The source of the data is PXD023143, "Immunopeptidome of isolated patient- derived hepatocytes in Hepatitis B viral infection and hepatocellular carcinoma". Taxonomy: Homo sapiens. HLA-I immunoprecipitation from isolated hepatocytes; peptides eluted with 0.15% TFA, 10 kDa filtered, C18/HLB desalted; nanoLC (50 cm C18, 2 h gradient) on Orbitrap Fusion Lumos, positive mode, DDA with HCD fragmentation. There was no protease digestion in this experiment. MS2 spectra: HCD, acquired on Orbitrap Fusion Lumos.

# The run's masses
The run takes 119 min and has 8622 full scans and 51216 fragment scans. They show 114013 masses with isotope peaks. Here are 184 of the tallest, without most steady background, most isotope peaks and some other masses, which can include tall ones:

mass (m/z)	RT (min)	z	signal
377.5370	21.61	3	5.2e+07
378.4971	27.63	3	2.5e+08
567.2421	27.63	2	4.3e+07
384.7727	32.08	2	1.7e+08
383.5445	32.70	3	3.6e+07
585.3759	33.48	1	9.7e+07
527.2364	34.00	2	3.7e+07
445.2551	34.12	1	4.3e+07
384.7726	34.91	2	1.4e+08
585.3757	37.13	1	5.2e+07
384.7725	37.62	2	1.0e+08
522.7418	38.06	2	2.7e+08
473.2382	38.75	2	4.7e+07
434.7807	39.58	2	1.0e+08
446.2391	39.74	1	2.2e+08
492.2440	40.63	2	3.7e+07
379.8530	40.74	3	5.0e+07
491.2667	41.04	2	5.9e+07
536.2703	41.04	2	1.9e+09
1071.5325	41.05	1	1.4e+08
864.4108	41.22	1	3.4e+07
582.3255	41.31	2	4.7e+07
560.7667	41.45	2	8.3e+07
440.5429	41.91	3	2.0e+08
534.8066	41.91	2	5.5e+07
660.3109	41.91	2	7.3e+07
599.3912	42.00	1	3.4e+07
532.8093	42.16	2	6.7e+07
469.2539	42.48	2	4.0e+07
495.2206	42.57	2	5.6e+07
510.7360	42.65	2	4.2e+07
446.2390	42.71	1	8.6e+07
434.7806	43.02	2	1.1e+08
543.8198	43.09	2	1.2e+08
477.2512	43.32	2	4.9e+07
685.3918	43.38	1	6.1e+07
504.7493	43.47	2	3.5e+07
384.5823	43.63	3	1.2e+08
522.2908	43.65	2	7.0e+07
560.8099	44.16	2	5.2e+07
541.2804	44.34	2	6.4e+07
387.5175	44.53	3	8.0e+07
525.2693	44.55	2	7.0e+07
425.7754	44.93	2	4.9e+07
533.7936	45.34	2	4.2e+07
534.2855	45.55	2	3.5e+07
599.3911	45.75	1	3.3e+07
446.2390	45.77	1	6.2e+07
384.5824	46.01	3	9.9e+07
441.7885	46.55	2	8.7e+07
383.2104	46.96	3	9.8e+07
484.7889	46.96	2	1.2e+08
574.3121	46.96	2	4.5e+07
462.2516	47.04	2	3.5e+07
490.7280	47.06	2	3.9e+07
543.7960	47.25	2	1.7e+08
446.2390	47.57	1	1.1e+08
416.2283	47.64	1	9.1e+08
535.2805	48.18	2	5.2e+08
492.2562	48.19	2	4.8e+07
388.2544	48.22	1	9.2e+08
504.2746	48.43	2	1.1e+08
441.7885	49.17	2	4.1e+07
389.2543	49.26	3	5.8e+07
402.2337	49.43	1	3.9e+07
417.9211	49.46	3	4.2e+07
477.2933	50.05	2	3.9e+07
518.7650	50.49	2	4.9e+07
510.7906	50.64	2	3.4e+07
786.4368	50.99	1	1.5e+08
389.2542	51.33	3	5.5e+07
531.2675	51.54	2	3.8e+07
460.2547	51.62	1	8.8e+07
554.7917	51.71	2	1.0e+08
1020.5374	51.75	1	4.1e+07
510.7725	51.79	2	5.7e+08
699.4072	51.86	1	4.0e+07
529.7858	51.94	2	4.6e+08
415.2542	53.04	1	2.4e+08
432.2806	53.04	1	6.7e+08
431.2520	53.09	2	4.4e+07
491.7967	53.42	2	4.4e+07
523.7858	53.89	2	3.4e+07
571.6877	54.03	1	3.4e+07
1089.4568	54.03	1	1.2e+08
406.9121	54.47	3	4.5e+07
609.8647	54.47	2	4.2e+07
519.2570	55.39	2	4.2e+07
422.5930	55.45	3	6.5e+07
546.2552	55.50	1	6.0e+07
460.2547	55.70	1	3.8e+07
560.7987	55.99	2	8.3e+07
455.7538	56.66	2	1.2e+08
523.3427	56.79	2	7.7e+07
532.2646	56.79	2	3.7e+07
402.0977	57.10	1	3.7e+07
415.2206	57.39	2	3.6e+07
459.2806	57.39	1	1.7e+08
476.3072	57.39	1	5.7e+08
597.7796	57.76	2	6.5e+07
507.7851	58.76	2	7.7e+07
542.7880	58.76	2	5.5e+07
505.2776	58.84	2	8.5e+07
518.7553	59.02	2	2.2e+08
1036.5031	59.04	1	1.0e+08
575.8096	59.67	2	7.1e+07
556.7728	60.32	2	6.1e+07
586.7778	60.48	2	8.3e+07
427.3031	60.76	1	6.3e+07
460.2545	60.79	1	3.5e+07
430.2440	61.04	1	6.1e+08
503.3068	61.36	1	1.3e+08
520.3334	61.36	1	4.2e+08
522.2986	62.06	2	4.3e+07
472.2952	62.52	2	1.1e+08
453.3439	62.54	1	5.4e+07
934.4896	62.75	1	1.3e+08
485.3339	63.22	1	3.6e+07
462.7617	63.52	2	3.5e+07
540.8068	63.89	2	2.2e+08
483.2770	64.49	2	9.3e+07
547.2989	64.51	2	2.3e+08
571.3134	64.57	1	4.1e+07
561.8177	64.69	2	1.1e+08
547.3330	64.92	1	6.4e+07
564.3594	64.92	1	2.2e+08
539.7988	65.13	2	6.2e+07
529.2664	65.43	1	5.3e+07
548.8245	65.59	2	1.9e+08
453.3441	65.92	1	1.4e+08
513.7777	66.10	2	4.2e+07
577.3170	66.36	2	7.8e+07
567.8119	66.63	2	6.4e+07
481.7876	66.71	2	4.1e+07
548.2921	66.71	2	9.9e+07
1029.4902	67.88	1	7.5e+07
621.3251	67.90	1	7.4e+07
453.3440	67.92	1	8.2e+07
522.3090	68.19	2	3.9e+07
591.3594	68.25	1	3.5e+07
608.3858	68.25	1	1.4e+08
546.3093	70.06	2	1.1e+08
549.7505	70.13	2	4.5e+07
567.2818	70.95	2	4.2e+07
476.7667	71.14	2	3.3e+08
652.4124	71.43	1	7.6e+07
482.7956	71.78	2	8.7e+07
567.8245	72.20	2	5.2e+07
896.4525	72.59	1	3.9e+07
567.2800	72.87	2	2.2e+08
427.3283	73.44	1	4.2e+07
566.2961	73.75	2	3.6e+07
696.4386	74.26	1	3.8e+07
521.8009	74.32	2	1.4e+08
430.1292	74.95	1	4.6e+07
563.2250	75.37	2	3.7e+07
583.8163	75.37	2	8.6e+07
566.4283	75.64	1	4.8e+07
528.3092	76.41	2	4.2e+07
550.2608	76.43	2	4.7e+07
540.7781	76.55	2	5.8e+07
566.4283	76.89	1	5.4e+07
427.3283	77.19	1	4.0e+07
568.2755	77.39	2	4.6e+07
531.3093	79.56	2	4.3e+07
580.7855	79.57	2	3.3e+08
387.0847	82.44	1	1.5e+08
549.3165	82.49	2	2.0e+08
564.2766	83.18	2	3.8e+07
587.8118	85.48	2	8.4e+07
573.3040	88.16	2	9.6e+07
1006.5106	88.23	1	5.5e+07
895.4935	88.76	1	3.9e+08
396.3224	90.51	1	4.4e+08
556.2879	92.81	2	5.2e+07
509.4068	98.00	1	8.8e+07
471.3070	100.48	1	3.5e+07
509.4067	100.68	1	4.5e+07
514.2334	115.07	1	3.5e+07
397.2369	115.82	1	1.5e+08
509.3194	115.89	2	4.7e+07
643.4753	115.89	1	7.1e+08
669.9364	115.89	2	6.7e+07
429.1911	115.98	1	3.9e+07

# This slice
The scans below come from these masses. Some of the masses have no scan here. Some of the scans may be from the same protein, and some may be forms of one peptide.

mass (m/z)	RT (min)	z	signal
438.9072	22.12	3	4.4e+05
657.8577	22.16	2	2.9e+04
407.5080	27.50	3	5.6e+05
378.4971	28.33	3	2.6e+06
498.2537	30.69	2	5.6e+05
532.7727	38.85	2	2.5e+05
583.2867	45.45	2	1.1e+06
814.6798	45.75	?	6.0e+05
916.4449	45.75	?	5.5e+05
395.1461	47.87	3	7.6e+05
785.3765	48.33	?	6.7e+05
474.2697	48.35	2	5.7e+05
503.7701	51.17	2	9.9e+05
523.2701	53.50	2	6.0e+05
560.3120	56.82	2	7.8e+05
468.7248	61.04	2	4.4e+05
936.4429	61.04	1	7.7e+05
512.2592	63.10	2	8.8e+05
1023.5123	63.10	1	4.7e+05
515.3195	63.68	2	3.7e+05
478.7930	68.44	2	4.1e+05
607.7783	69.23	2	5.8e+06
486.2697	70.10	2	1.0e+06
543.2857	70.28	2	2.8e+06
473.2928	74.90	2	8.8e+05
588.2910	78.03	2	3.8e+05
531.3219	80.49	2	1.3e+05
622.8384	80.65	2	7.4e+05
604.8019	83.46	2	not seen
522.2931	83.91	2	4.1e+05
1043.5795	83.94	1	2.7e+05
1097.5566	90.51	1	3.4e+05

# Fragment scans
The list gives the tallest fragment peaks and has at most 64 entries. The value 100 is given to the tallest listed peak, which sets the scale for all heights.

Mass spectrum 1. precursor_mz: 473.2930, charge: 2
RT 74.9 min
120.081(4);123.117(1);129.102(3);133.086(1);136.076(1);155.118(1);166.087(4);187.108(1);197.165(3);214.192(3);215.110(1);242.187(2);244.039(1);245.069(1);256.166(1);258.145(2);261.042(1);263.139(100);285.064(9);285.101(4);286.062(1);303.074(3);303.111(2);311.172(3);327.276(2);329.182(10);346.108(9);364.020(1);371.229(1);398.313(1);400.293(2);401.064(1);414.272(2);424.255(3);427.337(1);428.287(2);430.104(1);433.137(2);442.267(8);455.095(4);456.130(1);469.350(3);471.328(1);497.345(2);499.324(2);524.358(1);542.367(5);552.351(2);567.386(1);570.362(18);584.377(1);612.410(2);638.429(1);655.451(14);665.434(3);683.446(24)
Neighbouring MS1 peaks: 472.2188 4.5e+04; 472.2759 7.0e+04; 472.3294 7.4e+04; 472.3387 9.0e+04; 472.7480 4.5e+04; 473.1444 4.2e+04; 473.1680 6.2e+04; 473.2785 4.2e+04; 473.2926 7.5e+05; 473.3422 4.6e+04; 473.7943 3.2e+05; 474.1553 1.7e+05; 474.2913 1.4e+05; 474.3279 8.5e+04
Peptide: KISVAAIPF
Confidence in the match: very high, 99%
Also possible: n/a
From: C-C motif chemokine 14 (CCL14, Q16627)
Fragment annotation: imm(F) = 120.081, y1 = 166.087, int. SV = 187.108, a2 = 214.192, b2 = 242.187, int. AAI = 256.166, int. SVA = 258.145, y2 = 263.139, int. SVAA = 329.182, int. ISVA = 371.229, a4 = 400.293, b4 = 428.287, a5 = 471.328, b5 = 499.324, a6 = 542.367, b6-H2O = 552.351, b6 = 570.362, a7 = 655.451, b7-H2O = 665.434, b7 = 683.446

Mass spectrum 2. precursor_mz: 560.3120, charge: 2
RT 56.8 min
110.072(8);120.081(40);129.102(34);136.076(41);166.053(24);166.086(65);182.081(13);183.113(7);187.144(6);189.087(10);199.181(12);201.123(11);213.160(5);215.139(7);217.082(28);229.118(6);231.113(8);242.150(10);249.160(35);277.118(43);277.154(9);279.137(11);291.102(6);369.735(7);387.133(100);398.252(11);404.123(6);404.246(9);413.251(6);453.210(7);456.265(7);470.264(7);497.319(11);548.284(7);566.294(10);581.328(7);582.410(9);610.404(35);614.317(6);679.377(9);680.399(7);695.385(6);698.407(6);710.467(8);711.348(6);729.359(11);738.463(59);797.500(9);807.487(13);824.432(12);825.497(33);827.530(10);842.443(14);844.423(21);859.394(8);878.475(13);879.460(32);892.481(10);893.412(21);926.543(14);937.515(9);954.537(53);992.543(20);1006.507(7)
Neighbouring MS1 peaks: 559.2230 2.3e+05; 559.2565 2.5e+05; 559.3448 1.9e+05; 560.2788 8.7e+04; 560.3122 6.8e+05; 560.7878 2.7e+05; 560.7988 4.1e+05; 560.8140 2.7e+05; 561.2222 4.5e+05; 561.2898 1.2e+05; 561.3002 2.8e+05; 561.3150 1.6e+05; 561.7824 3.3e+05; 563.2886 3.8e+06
Peptide: LQRVLQSEF
Confidence in the match: very high, 99%
Also possible: n/a
From: Protein lin-7 homolog C (LIN7C, Q9NUP9)
Fragment annotation: imm(F) = 120.081, y1 = 166.086, int. SE-CO = 189.087, int. VL = 213.160, int. SE = 217.082, b2 = 242.150, y2-H2O = 277.118, b6²⁺ = 369.735, b3 = 398.252, b7-H2O²⁺ = 404.246, b7²⁺ = 413.251, b4 = 497.319, a5 = 582.410, b5 = 610.404, a6 = 710.467, b6 = 738.463, a7 = 797.500, b7-H2O = 807.487, b7 = 825.497, y7 = 878.475, a8 = 926.543, b8-NH3 = 937.515, b8 = 954.537

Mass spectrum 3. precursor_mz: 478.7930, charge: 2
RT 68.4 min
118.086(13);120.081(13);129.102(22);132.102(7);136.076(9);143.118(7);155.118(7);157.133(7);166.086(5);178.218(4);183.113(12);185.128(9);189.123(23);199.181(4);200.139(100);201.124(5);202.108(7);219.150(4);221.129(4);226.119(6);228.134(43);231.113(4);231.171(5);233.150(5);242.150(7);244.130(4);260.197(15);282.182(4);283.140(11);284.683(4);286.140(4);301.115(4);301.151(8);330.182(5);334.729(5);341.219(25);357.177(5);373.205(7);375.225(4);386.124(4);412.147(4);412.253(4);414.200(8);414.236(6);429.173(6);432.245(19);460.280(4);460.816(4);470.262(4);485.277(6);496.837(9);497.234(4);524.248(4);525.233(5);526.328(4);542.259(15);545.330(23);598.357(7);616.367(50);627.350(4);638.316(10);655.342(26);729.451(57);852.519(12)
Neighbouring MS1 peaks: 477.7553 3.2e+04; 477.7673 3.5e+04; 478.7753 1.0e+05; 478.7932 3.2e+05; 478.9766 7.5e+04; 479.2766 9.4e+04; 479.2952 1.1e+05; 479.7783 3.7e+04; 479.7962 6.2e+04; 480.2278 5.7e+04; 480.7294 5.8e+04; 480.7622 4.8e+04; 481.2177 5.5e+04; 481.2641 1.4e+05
Peptide: NLIALGDKI
Confidence in the match: very high, 99%
Also possible: n/a
From: Exocyst complex component 1 (EXOC1, Q9NV70)
Fragment annotation: y1 = 132.102, int. IA-CO = 157.133, int. IA = 185.128, a2 = 200.139, b2 = 228.134, int. ALG = 242.150, int. DK = 244.130, y2 = 260.197, int. LGD = 286.140, int. GDK = 301.151, b3 = 341.219, int. ALGD = 357.177, y3 = 375.225, b4 = 412.253, y4-H2O = 414.236, y4 = 432.245, y5 = 545.330, y6-H2O = 598.357, y6 = 616.367, y7 = 729.451

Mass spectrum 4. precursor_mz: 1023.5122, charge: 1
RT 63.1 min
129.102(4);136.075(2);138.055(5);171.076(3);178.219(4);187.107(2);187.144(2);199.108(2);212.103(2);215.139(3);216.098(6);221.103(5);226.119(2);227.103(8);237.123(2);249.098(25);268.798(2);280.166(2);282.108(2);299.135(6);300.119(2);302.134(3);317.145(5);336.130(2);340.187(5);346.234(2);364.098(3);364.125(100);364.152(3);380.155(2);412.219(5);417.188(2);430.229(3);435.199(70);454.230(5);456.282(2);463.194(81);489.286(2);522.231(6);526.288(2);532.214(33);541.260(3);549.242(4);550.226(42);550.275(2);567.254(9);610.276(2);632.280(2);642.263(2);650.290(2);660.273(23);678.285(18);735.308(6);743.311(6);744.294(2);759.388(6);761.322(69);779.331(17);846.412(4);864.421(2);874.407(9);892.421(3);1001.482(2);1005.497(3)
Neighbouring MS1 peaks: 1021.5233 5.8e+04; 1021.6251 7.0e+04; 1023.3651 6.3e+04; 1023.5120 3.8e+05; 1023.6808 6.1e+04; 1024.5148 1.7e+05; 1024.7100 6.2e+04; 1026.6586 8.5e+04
Peptide: [Gln->pyro-Glu]-QHDVSQTLL
Confidence in the match: very high, 99%
Also possible: n/a
From: S1 RNA-binding domain-containing protein 1 (SRBD1, Q8N5C6)
Fragment annotation: int. VS = 187.107, int. TL-CO = 187.144, int. TL = 215.139, int. SQ = 216.098, a2 = 221.103, b2 = 249.098, int. SQT-H2O = 299.135, int. DVS = 302.134, int. SQT = 317.145, a3 = 336.130, y3 = 346.234, b3 = 364.125, int. SQTL = 430.229, a4 = 435.199, y4-H2O = 456.282, b4 = 463.194, a5 = 522.231, b5-H2O = 532.214, b5 = 550.226, a6 = 650.290, b6-H2O = 660.273, b6 = 678.285, b7-H2O = 761.322, b7 = 779.331, a8 = 864.421, b8-H2O = 874.407, b8 = 892.421, precursor-H2O = 1005.497

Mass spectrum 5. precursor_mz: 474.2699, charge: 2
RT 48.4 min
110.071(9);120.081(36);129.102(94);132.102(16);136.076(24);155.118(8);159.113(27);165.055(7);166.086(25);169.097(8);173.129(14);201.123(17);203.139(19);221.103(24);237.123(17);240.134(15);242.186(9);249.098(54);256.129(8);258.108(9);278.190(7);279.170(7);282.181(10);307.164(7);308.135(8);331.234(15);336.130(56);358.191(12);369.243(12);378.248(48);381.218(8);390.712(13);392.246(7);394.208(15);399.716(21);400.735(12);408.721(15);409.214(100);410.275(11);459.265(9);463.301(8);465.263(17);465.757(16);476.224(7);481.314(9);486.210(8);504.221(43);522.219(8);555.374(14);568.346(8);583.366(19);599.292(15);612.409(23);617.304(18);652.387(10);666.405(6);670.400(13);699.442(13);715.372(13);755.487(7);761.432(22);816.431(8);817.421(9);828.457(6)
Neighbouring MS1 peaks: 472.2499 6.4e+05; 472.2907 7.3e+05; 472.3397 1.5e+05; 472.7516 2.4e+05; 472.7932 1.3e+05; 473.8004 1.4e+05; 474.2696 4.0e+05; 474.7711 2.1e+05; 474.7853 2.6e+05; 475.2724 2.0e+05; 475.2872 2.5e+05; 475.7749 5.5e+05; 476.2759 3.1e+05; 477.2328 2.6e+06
Peptide: [Gln->pyro-Glu]-QHSPALKAI
Confidence in the match: very high, 99%
Also possible: n/a
From: Ankyrin repeat domain-containing protein 39 (ANKRD39, Q53RE8)
Fragment annotation: imm(H) = 110.071, y1 = 132.102, y2 = 203.139, a2 = 221.103, b2 = 249.098, int. SPA = 256.129, int. PAL = 282.181, a3 = 308.135, y3 = 331.234, b3 = 336.130, b8-H2O²⁺ = 399.716, b8²⁺ = 408.721, int. PALK = 410.275, precursor-H2O²⁺ = 465.263, precursor-NH3²⁺ = 465.757, a5 = 476.224, int. PALKA = 481.314, b5-H2O = 486.210, b5 = 504.221, b6-H2O = 599.292, y6 = 612.409, b6 = 617.304, y7 = 699.442, b8 = 816.431

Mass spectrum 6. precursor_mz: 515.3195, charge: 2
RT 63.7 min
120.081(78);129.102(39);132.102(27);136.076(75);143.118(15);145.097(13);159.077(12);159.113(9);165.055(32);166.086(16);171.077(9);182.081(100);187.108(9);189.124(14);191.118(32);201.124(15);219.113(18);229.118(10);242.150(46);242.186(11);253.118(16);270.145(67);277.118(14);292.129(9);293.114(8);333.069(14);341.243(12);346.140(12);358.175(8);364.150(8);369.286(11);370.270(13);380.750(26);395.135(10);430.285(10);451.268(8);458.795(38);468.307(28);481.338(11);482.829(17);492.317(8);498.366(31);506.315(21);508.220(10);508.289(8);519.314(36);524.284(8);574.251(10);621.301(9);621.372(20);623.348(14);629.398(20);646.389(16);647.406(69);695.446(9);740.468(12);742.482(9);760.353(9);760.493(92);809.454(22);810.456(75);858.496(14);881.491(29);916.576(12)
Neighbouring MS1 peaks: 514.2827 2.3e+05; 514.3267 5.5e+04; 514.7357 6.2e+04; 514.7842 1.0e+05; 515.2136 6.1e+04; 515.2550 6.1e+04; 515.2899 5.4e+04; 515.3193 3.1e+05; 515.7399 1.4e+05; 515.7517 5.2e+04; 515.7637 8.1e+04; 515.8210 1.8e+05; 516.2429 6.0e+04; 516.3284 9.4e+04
Peptide: [Acetyl]-AGVLKKTTGL
Confidence in the match: very high, 99%
Also possible: n/a
From: NADH dehydrogenase [ubiquinone] 1 alpha subcomplex subunit 5 (NDUFA5, Q16718)
Fragment annotation: y1 = 132.102, b2 = 171.077, y2 = 189.124, a3 = 242.150, b3 = 270.145, y7²⁺ = 380.750, y8²⁺ = 430.285, y9²⁺ = 458.795, precursor-H2O²⁺ = 506.315, y5 = 519.314, y6-H2O = 629.398, y6 = 647.406, b7 = 740.468, y7-H2O = 742.482, y7 = 760.493, y9 = 916.576

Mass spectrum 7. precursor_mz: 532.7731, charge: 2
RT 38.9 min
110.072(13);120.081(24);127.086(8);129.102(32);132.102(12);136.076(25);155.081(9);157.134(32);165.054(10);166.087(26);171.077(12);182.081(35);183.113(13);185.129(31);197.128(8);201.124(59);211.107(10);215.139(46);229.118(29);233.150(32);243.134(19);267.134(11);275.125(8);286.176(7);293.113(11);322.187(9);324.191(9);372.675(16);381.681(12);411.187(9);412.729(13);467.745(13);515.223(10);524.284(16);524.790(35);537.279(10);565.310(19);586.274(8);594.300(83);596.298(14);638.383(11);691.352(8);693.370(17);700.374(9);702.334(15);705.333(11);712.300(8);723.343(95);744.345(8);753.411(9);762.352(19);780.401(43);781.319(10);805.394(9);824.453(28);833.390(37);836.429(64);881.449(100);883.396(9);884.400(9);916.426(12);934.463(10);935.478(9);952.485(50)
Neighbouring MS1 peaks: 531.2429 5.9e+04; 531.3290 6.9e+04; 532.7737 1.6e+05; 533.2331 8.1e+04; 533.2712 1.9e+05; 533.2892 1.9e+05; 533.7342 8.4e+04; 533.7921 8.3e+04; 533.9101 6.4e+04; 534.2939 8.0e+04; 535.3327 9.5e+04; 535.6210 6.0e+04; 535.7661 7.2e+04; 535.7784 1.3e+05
Peptide: EVIEGYRAQ
Confidence in the match: very high, 98%
Also possible: n/a
From: Glutamate dehydrogenase 1, mitochondrial (GLUD1, P00367) (or a close relative)
Fragment annotation: imm(Y) = 136.076, a2 = 201.124, b2-H2O = 211.107, b2 = 229.118, b3-H2O = 324.191, y4 = 537.279, y5 = 594.300, y6-H2O = 705.333, y6 = 723.343, y7 = 836.429

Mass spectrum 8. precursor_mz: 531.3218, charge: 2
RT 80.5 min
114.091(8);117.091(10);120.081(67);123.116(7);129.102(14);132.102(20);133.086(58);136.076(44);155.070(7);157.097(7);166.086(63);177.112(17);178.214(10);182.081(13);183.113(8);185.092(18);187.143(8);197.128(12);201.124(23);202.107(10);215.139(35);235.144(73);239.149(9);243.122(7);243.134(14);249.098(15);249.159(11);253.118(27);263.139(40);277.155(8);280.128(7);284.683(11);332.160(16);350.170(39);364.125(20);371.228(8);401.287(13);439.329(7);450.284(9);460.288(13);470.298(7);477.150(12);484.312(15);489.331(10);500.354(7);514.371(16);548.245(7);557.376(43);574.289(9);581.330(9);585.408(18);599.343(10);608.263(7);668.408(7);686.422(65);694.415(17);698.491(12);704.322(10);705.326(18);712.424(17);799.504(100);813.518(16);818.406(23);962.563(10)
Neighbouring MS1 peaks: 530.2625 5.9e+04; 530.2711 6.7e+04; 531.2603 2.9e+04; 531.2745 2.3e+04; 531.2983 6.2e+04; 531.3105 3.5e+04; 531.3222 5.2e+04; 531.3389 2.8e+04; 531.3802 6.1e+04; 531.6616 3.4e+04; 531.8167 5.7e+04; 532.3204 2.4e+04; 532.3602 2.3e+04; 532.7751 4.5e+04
Peptide: unassigned

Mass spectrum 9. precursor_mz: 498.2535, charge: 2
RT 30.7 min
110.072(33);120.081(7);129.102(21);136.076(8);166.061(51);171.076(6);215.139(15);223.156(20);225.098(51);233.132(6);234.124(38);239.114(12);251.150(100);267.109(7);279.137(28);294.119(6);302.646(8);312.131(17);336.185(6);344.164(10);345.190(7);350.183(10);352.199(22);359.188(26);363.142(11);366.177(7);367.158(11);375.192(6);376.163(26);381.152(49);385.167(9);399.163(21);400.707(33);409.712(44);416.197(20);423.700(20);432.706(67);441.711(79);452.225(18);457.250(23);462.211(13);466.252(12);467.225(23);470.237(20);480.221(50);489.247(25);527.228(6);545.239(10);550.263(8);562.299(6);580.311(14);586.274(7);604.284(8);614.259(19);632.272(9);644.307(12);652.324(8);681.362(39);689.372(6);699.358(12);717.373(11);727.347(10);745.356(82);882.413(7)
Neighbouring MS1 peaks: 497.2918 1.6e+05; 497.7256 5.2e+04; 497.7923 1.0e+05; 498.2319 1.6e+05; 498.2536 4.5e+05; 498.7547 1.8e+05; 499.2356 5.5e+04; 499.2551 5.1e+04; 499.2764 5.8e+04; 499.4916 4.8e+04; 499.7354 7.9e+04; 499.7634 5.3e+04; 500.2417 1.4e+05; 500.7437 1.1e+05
Peptide: IHTVEHM[Oxidation]I
Confidence in the match: very high, 99%
Also possible: n/a
From: RNA-binding protein 47 (RBM47, A0AV96)
Fragment annotation: imm(H) = 110.072, y2-CH4SO = 215.139, a2 = 223.156, int. HT = 239.114, b2 = 251.150, int. EH = 267.109, y2 = 279.137, b6-H2O²⁺ = 350.183, b3 = 352.199, b6²⁺ = 359.188, int. VEH = 366.177, y7-CH4SO²⁺ = 409.712, y3 = 416.197, b7-H2O²⁺ = 423.700, b7²⁺ = 432.706, y7²⁺ = 441.711, precursor-CH4SO²⁺ = 466.252, int. HTVE = 467.225, precursor-H2O²⁺ = 489.247, y4-H2O = 527.228, y4 = 545.239, b5-H2O = 562.299, b5 = 580.311, y5 = 644.307, y6-CH4SO = 681.362, a6 = 689.372, b6-H2O = 699.358, b6 = 717.373, y6-H2O = 727.347, y6 = 745.356, y7 = 882.413

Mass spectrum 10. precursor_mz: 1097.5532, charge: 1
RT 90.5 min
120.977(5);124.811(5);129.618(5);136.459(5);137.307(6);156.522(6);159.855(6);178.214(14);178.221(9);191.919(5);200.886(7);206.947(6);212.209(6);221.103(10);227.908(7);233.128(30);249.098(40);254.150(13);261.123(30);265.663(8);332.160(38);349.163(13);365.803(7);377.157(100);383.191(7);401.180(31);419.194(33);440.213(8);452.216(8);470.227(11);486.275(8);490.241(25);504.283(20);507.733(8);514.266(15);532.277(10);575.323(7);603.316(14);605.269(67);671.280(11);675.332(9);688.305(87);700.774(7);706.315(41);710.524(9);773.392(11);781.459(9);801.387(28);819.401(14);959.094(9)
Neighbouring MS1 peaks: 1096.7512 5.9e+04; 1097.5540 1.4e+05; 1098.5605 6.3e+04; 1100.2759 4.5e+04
Peptide: PYASLASELF
Confidence in the match: very high, 99%
Also possible: n/a
From: UDP-glucuronosyltransferase 1A4 (UGT1A4, P22310) (or a close relative)
Fragment annotation: a2 = 233.128, b2 = 261.123, b3 = 332.160, b4 = 419.194, a5 = 504.283, b5-H2O = 514.266, b5 = 532.277, a6 = 575.323, b6 = 603.316, b8-H2O = 801.387, b8 = 819.401

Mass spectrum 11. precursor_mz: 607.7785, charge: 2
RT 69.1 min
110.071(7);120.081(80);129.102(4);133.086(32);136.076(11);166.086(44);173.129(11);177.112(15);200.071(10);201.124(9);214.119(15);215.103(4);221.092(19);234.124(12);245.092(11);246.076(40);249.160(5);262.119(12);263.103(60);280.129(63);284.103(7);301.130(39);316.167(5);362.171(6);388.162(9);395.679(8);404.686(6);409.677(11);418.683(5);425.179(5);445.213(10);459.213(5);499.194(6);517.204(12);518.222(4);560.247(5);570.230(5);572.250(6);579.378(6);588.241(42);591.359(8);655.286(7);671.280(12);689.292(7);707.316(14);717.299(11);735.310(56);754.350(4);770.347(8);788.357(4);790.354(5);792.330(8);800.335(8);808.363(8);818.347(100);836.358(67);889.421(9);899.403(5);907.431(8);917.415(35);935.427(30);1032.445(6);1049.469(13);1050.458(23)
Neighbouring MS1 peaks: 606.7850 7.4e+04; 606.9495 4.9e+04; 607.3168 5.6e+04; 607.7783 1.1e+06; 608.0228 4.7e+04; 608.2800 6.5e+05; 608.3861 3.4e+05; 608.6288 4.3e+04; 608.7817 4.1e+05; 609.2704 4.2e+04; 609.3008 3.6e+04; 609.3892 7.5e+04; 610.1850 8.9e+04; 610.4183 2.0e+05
Peptide: YHSEAFTVNF
Confidence in the match: very high, 99%
Also possible: n/a
From: Alpha-1-antitrypsin (SERPINA1, P01009)
Fragment annotation: imm(H) = 110.071, imm(F) = 120.081, imm(Y) = 136.076, y1 = 166.086, int. TV-CO = 173.129, int. TV = 201.124, int. VN = 214.119, y2-H2O = 262.119, y2-NH3 = 263.103, y2 = 280.129, b2 = 301.130, y3-NH3 = 362.171, b3 = 388.162, b7-H2O²⁺ = 409.677, b7²⁺ = 418.683, int. HSEA = 425.179, b8-H2O²⁺ = 459.213, b4-H2O = 499.194, b4 = 517.204, a5 = 560.247, b5-H2O = 570.230, b5 = 588.241, a6 = 707.316, b6-H2O = 717.299, b6 = 735.310, a7 = 808.363, b7-H2O = 818.347, b7 = 836.358, a8 = 907.431, b8-H2O = 917.415, b8 = 935.427, b9-NH3 = 1032.445, b9 = 1049.469

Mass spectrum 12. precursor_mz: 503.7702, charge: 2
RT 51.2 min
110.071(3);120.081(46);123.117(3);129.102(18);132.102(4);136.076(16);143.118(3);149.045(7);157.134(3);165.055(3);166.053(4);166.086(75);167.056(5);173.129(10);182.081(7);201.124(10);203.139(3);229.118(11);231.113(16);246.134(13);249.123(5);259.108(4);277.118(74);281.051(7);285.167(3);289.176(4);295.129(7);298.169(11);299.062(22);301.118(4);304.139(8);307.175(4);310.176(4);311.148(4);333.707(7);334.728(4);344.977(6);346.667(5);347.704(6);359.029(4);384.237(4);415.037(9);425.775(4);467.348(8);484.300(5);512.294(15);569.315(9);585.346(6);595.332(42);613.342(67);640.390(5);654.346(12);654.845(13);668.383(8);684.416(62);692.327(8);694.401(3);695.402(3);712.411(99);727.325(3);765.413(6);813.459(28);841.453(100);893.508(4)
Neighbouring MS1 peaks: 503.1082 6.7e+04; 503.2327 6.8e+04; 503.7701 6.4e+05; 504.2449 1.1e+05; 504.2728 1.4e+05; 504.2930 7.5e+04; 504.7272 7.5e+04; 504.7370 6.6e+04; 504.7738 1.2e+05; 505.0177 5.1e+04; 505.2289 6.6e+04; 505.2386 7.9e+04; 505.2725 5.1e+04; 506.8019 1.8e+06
Peptide: RQVGATVEF
Confidence in the match: very high, 99%
Also possible: n/a
From: Protein unc-119 homolog A (UNC119, Q13432)
Fragment annotation: imm(F) = 120.081, y1 = 166.086, int. TV-CO = 173.129, int. TV = 201.124, int. VE = 229.118, y2-H2O = 277.118, b2 = 285.167, y2 = 295.129, b6-H2O²⁺ = 298.169, b6²⁺ = 307.175, b7-H2O²⁺ = 347.704, b3 = 384.237, a5 = 484.300, b5 = 512.294, a6 = 585.346, b6-H2O = 595.332, b6 = 613.342, a7 = 684.416, b7-H2O = 694.401, b7 = 712.411, a8 = 813.459, b8 = 841.453

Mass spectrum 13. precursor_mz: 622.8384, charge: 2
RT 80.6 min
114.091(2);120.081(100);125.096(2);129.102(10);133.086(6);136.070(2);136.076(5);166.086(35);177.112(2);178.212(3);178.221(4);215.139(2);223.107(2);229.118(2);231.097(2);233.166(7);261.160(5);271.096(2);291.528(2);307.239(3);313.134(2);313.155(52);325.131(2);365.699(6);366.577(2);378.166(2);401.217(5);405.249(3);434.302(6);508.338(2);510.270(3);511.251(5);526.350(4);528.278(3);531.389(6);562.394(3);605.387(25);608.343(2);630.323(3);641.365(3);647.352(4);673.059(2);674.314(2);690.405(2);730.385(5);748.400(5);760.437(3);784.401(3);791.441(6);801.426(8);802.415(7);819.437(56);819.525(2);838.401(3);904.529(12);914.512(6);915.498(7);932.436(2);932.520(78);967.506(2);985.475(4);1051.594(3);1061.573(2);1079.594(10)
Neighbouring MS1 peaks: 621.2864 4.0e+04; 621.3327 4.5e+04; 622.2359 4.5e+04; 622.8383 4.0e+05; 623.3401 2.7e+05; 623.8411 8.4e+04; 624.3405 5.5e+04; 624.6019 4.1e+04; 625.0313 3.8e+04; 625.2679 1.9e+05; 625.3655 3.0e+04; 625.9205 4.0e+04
Peptide: KYLGNATAIFF
Confidence in the match: very high, 99%
Also possible: n/a
From: Alpha-1-antitrypsin (SERPINA1, P01009)
Fragment annotation: imm(F) = 120.081, imm(Y) = 136.076, y1 = 166.086, int. IF-CO = 233.166, int. IF = 261.160, y2 = 313.155, b7-H2O²⁺ = 365.699, b8-H2O²⁺ = 401.217, b3 = 405.249, b6-NH3 = 630.323, b6 = 647.352, b7-H2O = 730.385, b7 = 748.400, a8 = 791.441, b8-H2O = 801.426, b8-NH3 = 802.415, b8 = 819.437, a9 = 904.529, b9-H2O = 914.512, b9-NH3 = 915.498, b9 = 932.520, a10 = 1051.594, b10-H2O = 1061.573, b10 = 1079.594

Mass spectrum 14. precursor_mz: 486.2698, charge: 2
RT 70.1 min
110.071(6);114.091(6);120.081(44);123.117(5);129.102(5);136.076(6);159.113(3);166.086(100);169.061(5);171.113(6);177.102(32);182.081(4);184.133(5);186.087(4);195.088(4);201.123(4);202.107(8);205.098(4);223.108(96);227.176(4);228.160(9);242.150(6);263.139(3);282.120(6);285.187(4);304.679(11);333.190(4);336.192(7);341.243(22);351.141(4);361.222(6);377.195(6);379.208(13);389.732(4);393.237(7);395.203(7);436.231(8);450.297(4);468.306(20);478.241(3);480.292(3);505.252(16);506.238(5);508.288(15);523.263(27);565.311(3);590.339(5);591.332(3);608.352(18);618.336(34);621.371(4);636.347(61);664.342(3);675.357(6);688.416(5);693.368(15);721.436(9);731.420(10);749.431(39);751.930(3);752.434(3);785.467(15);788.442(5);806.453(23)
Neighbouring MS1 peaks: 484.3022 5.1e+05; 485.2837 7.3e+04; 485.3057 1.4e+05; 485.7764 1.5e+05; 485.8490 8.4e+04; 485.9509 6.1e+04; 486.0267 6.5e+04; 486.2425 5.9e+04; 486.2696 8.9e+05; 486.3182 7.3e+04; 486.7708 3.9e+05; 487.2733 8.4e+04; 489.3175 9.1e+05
Peptide: LQHGSILGF
Confidence in the match: very high, 99%
Also possible: n/a
From: Glutamate dehydrogenase 1, mitochondrial (GLUD1, P00367) (or a close relative)
Fragment annotation: imm(H) = 110.071, imm(F) = 120.081, y1 = 166.086, int. LG = 171.113, int. HG = 195.088, int. SI = 201.123, y2-H2O = 205.098, y2 = 223.108, int. IL = 227.176, b2 = 242.150, int. HGS = 282.120, y3 = 336.192, b3 = 379.208, int. HGSI = 395.203, b4 = 436.231, b5-H2O = 505.252, b5-NH3 = 506.238, b5 = 523.263, a6 = 608.352, b6-H2O = 618.336, b6 = 636.347, a7 = 721.436, b7-H2O = 731.420, b7 = 749.431, b8-H2O = 788.442, b8 = 806.453

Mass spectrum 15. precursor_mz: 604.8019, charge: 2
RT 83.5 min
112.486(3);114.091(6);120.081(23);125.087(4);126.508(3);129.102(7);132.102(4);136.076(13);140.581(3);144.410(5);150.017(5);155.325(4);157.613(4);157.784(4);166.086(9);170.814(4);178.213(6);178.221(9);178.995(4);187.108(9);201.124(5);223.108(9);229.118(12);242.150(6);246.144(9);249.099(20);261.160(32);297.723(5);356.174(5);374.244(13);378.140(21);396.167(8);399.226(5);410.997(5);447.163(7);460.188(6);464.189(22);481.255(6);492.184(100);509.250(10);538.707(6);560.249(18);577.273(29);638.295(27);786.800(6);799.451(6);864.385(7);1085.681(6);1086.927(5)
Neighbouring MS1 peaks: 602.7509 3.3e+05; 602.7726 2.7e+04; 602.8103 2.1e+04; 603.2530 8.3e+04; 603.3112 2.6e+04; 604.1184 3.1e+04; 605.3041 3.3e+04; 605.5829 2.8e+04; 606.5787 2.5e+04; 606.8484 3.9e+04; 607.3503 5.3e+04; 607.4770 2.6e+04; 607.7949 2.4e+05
Peptide: [Gln->pyro-Glu]-QHFLEPEVNL
Confidence in the match: very high, 99%
Also possible: n/a
From: SR-related and CTD-associated factor 8 (SCAF8, Q9UPN6)
Fragment annotation: y1-H2O = 114.091, imm(F) = 120.081, y1 = 132.102, y2-NH3 = 229.118, y2 = 246.144, b2 = 249.099, b3 = 396.167, a4 = 481.255, b4 = 509.250, b5 = 638.295, b7 = 864.385

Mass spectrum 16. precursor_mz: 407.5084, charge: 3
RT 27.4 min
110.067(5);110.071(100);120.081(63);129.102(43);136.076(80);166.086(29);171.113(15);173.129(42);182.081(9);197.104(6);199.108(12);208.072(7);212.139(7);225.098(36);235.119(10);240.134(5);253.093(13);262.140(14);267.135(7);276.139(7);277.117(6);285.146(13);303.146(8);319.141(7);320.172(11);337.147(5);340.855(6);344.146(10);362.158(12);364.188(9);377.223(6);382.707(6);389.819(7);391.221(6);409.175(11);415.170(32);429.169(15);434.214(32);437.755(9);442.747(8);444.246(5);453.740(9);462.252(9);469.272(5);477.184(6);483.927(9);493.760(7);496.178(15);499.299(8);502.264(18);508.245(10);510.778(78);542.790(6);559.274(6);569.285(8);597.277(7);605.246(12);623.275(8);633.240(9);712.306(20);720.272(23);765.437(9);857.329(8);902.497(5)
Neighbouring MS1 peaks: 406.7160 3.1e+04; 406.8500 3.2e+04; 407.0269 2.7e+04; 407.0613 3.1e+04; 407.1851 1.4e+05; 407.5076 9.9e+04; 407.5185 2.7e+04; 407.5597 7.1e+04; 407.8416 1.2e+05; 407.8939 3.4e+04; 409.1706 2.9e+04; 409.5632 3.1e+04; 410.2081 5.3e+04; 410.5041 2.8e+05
Peptide: SHHDQDHPTF
Confidence in the match: very high, 99%
Also possible: n/a
From: Alpha-1-antitrypsin (SERPINA1, P01009)
Fragment annotation: imm(H) = 110.071, imm(F) = 120.081, y1 = 166.086, a2 = 197.104, b2 = 225.098, y2 = 267.135, b3-H2O = 344.146, b3 = 362.158, y3 = 364.188, b7²⁺ = 429.169, b4 = 477.184, int. HDQD = 496.178, b5 = 605.246, b6 = 720.272, b7 = 857.329

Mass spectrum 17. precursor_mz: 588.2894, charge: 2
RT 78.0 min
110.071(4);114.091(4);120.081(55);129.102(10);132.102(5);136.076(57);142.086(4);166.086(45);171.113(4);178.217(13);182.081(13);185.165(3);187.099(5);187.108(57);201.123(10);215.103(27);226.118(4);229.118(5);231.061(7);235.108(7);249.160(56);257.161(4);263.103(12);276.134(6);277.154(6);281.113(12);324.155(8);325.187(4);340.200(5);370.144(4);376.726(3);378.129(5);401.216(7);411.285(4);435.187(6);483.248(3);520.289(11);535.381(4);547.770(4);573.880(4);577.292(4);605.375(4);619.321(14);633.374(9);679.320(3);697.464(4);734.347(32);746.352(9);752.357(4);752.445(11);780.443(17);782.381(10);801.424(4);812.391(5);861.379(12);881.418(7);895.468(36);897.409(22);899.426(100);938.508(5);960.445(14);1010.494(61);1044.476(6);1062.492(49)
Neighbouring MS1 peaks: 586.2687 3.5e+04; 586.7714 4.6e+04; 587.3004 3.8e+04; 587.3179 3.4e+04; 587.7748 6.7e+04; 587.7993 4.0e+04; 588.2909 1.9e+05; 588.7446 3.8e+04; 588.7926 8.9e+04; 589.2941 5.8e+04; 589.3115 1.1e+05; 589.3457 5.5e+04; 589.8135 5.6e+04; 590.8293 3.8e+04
Peptide: LYSRIFDDF
Confidence in the match: very high, 99%
Also possible: n/a
From: Complement component C6 (C6, P13671)
Fragment annotation: imm(F) = 120.081, imm(Y) = 136.076, y1 = 166.086, int. DD = 231.061, a2 = 249.160, y2-H2O = 263.103, b2 = 277.154, y2 = 281.113, y3-H2O = 378.129, b4 = 520.289, a5 = 605.375, b5 = 633.374, a6 = 752.445, b6 = 780.443, y6 = 812.391, y7-H2O = 881.418, b7 = 895.468, y7 = 899.426, b8 = 1010.494, y8-H2O = 1044.476, y8 = 1062.492

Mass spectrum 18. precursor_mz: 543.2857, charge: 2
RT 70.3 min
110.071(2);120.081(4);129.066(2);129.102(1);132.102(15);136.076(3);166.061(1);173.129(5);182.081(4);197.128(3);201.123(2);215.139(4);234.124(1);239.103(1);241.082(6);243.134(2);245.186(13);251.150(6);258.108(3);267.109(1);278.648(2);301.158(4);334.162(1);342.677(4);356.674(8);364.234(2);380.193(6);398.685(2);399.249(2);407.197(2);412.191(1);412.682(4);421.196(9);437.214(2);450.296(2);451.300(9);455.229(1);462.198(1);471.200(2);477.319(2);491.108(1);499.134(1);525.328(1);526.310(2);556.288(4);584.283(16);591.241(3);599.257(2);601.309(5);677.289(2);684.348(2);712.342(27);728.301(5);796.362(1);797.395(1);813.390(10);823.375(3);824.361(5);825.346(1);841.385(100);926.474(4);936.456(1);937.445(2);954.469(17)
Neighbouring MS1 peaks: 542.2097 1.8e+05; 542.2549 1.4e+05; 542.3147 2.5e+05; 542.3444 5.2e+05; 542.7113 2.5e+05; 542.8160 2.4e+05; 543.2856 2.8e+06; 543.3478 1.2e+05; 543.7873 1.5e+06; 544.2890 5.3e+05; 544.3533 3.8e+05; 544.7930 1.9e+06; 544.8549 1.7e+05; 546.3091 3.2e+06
Peptide: IHEGFQELL
Confidence in the match: very high, 99%
Also possible: n/a
From: Alpha-1-antitrypsin (SERPINA1, P01009)
Fragment annotation: imm(H) = 110.071, imm(F) = 120.081, y1 = 132.102, int. EL-CO = 215.139, int. EL = 243.134, y2 = 245.186, b2 = 251.150, int. QE = 258.108, int. HE = 267.109, b6²⁺ = 356.674, b3 = 380.193, b7-H2O²⁺ = 412.191, b7-NH3²⁺ = 412.682, b7²⁺ = 421.196, b4 = 437.214, int. EGFQ = 462.198, int. HEGF = 471.200, a5 = 556.288, b5 = 584.283, a6 = 684.348, b6 = 712.342, a7 = 813.390, b7-H2O = 823.375, b7-NH3 = 824.361, b7 = 841.385, a8 = 926.474, b8-H2O = 936.456, b8-NH3 = 937.445, b8 = 954.469

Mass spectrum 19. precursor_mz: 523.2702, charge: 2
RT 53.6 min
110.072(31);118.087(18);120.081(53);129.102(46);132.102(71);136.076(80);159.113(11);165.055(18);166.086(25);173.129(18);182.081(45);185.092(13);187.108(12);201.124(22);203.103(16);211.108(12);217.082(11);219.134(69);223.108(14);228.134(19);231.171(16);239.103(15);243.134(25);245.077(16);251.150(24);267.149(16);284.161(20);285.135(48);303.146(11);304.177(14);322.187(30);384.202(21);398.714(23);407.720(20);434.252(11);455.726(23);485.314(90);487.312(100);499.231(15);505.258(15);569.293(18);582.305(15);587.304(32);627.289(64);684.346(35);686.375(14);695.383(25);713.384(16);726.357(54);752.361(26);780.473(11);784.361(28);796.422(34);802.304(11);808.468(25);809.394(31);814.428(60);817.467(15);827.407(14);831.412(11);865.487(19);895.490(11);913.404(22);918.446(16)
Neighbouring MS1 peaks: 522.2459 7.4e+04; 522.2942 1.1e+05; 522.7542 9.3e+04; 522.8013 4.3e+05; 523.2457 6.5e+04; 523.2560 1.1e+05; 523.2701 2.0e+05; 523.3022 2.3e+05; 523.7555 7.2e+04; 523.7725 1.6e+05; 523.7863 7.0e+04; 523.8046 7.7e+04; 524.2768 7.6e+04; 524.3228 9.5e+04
Peptide: FHVDQVTTV
Confidence in the match: very high, 99%
Also possible: n/a
From: Alpha-1-antitrypsin (SERPINA1, P01009)
Fragment annotation: imm(H) = 110.072, y1 = 118.087, imm(F) = 120.081, y2-H2O = 201.124, y2 = 219.134, b2 = 285.135, b3 = 384.202, b8-H2O²⁺ = 455.726, b4 = 499.231, b5 = 627.289, b6 = 726.357, b7-H2O = 809.394, b7 = 827.407

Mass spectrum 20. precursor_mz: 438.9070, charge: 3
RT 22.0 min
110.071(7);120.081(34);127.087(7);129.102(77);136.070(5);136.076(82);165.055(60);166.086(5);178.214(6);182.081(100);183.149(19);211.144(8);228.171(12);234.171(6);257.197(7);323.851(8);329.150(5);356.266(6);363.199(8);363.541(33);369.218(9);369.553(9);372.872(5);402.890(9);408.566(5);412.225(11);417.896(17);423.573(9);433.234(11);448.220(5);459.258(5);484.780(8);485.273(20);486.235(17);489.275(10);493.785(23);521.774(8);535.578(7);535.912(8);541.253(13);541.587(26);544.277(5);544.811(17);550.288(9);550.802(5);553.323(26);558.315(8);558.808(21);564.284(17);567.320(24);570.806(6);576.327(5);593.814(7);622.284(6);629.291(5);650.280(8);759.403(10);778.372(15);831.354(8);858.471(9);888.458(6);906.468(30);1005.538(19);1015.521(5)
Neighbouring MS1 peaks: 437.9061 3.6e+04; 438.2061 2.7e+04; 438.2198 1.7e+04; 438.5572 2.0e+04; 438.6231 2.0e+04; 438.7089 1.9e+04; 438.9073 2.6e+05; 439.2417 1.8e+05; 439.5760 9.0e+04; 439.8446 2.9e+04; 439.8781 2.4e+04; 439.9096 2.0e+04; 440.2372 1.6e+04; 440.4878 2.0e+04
Peptide: KVKKSDKGDFY
Confidence in the match: very high, 99%
Also possible: n/a
From: Exocyst complex component 1 (EXOC1, Q9NV70)
Fragment annotation: imm(F) = 120.081, imm(Y) = 136.076, y1 = 182.081, b2-NH3 = 211.144, b2 = 228.171, b4-NH3²⁺ = 234.171, y2 = 329.150, b3 = 356.266, precursor-NH3³⁺ = 433.234, int. KGDF = 448.220, int. KKSD = 459.258, b9-H2O²⁺ = 484.780, b9-NH3²⁺ = 485.273, b9²⁺ = 493.785, y9²⁺ = 544.277, b10-H2O²⁺ = 558.315, b10-NH3²⁺ = 558.808, b10²⁺ = 567.320, y10²⁺ = 593.814, y5 = 629.291, y7 = 831.354

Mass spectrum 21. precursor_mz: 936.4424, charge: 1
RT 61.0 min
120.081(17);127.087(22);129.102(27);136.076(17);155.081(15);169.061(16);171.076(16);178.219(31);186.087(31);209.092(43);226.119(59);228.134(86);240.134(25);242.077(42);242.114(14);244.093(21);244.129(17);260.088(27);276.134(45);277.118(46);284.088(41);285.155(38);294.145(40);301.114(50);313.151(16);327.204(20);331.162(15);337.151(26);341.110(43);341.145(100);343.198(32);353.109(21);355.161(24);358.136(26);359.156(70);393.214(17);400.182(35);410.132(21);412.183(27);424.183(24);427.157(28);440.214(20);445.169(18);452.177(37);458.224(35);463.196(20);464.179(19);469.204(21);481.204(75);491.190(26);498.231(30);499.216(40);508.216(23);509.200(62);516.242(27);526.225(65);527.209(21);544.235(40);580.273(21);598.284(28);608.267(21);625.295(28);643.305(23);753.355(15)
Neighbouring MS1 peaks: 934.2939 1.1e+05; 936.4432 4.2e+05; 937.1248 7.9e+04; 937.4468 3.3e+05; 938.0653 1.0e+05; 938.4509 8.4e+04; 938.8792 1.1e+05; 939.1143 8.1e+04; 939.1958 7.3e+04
Peptide: GQDGSVVQF
Confidence in the match: very high, 99%
Also possible: n/a
From: Small ubiquitin-related modifier 2 (SUMO2, P61956) (or a close relative)
Fragment annotation: imm(F) = 120.081, b2 = 186.087, int. GSV-H2O = 226.119, int. DGS-H2O = 242.077, int. GSV = 244.129, int. DGS = 260.088, y2-H2O = 276.134, y2 = 294.145, b3 = 301.114, int. VVQ = 327.204, b4-NH3 = 341.110, int. GSVV = 343.198, b4 = 358.136, int. DGSV = 359.156, y3 = 393.214, b5-H2O = 427.157, b5 = 445.169, a6 = 516.242, b6-H2O = 526.225, b6-NH3 = 527.209, b6 = 544.235, b7-H2O = 625.295, b7 = 643.305, b8-H2O = 753.355

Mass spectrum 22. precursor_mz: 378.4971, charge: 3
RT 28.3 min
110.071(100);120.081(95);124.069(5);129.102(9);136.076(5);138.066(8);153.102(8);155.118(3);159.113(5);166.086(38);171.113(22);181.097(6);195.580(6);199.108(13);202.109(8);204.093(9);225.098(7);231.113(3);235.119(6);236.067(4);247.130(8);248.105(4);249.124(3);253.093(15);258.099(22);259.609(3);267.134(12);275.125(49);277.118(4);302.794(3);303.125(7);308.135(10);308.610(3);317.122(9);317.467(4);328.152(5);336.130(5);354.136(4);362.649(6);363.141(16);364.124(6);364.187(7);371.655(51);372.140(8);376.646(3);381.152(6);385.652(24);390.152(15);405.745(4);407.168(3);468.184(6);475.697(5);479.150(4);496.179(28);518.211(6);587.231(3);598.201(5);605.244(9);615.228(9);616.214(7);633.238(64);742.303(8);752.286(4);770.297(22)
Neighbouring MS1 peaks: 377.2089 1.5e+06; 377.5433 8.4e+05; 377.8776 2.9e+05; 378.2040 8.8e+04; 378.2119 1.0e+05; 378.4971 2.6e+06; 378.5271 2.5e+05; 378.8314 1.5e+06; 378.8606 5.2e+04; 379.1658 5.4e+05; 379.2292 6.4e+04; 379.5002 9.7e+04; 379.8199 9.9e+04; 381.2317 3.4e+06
Against scan 16, the neutral mass is about 87.03 Da lighter. Recurring here: that scan's y1, y2 and y3. Shifted by that mass: that scan's b3 to 275.125 (b2 here), b4 to 390.152 (b3 here), b5 to 518.211 (b4 here), b6 to 633.238 (b5 here), b7 to 770.297 (b6 here).
Peptide: HHDQDHPTF
Confidence in the match: very high, 99%
Also possible: n/a
From: Alpha-1-antitrypsin (SERPINA1, P01009)
Fragment annotation: imm(H) = 110.071, imm(F) = 120.081, b2²⁺ = 138.066, y1 = 166.086, int. PT-CO = 171.113, int. PT-H2O = 181.097, b3²⁺ = 195.580, int. PT = 199.108, int. HD-CO = 225.098, int. HP = 235.119, a2 = 247.130, y2-H2O = 249.124, int. HD = 253.093, b4²⁺ = 259.609, y2 = 267.134, b2 = 275.125, b5-NH3²⁺ = 308.610, b5²⁺ = 317.122, y3 = 364.187, b3-H2O = 372.140, b6-H2O²⁺ = 376.646, int. HDQ = 381.152, b6²⁺ = 385.652, b3 = 390.152, b8-H2O²⁺ = 475.697, int. HDQD = 496.179, b4 = 518.211, a5 = 605.244, b5-H2O = 615.228, b5-NH3 = 616.214, b5 = 633.238, a6 = 742.303, b6-H2O = 752.286, b6 = 770.297

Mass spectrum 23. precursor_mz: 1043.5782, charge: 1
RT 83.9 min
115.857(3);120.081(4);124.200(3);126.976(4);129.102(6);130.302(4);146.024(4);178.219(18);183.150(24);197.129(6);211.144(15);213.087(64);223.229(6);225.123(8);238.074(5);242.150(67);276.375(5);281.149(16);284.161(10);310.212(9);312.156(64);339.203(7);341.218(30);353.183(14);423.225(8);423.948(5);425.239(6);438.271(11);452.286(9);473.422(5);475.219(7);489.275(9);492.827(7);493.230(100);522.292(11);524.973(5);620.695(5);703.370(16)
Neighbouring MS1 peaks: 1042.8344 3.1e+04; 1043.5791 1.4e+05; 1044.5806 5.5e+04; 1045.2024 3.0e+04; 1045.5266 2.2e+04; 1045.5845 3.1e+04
Peptide: IQVPIPDVY
Confidence in the match: very high, 99%
Also possible: n/a
From: RNA-binding protein 47 (RBM47, A0AV96)
Fragment annotation: int. PI-CO = 183.150, int. VP = 197.129, int. PI = 211.144, int. PD = 213.087, b2 = 242.150, y2 = 281.149, int. VPI = 310.212, int. PDV = 312.156, b3 = 341.218, int. PIPD = 423.225, int. IPDV = 425.239, b4 = 438.271, y4-H2O = 475.219, y4 = 493.230, int. PIPDV = 522.292, y6 = 703.370

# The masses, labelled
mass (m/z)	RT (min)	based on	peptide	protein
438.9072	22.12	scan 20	KVKKSDKGDFY	EXOC1
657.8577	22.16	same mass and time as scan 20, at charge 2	KVKKSDKGDFY	EXOC1
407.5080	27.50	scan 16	SHHDQDHPTF	SERPINA1
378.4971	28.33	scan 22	HHDQDHPTF	SERPINA1
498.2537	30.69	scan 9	IHTVEHM[Oxidation]I	RBM47
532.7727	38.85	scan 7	EVIEGYRAQ	GLUD1 (or a close relative)
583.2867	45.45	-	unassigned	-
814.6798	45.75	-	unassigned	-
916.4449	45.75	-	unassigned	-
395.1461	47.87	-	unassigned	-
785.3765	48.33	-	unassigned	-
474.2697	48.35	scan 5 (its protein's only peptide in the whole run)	[Gln->pyro-Glu]-QHSPALKAI	ANKRD39 (rests on one peptide)
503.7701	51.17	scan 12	RQVGATVEF	UNC119
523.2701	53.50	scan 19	FHVDQVTTV	SERPINA1
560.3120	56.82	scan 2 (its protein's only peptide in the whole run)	LQRVLQSEF	LIN7C (rests on one peptide)
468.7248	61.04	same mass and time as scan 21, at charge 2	GQDGSVVQF	SUMO2 (or a close relative)
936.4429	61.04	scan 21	GQDGSVVQF	SUMO2 (or a close relative)
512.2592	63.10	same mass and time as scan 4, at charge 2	[Gln->pyro-Glu]-QHDVSQTLL	SRBD1
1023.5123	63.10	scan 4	[Gln->pyro-Glu]-QHDVSQTLL	SRBD1
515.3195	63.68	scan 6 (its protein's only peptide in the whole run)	[Acetyl]-AGVLKKTTGL	NDUFA5 (rests on one peptide)
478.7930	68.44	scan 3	NLIALGDKI	EXOC1
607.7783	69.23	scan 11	YHSEAFTVNF	SERPINA1
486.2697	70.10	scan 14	LQHGSILGF	GLUD1 (or a close relative)
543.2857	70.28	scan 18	IHEGFQELL	SERPINA1
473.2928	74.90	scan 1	KISVAAIPF	CCL14
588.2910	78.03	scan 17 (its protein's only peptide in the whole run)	LYSRIFDDF	C6 (rests on one peptide)
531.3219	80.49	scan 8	unassigned	-
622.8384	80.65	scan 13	KYLGNATAIFF	SERPINA1
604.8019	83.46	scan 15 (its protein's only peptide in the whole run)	[Gln->pyro-Glu]-QHFLEPEVNL	SCAF8 (rests on one peptide)
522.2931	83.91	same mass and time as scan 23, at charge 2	IQVPIPDVY	RBM47
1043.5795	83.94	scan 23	IQVPIPDVY	RBM47
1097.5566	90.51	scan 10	PYASLASELF	UGT1A4 (or a close relative)

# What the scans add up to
- Scans 3 and 20: 2 peptides of Exocyst complex component 1 (EXOC1, Q9NV70). These scans cover residues 54-64 and 596-604 of its 894 residues.
- Scans 7 and 14: 2 peptides of Glutamate dehydrogenase 1, mitochondrial (GLUD1, P00367). These scans cover residues 130-138 and 353-361 of its 558 residues. Each could also come from a close relative.
- Scans 9 and 23: 2 peptides of RNA-binding protein 47 (RBM47, A0AV96). These scans cover residues 470-477 and 582-590 of its 593 residues.
- Scans 11, 13, 16, 18, 19 and 22: 6 peptides of Alpha-1-antitrypsin (SERPINA1, P01009). These scans cover residues 38-47, 116-124, 162-171, 232-240 and 267-277 of its 418 residues.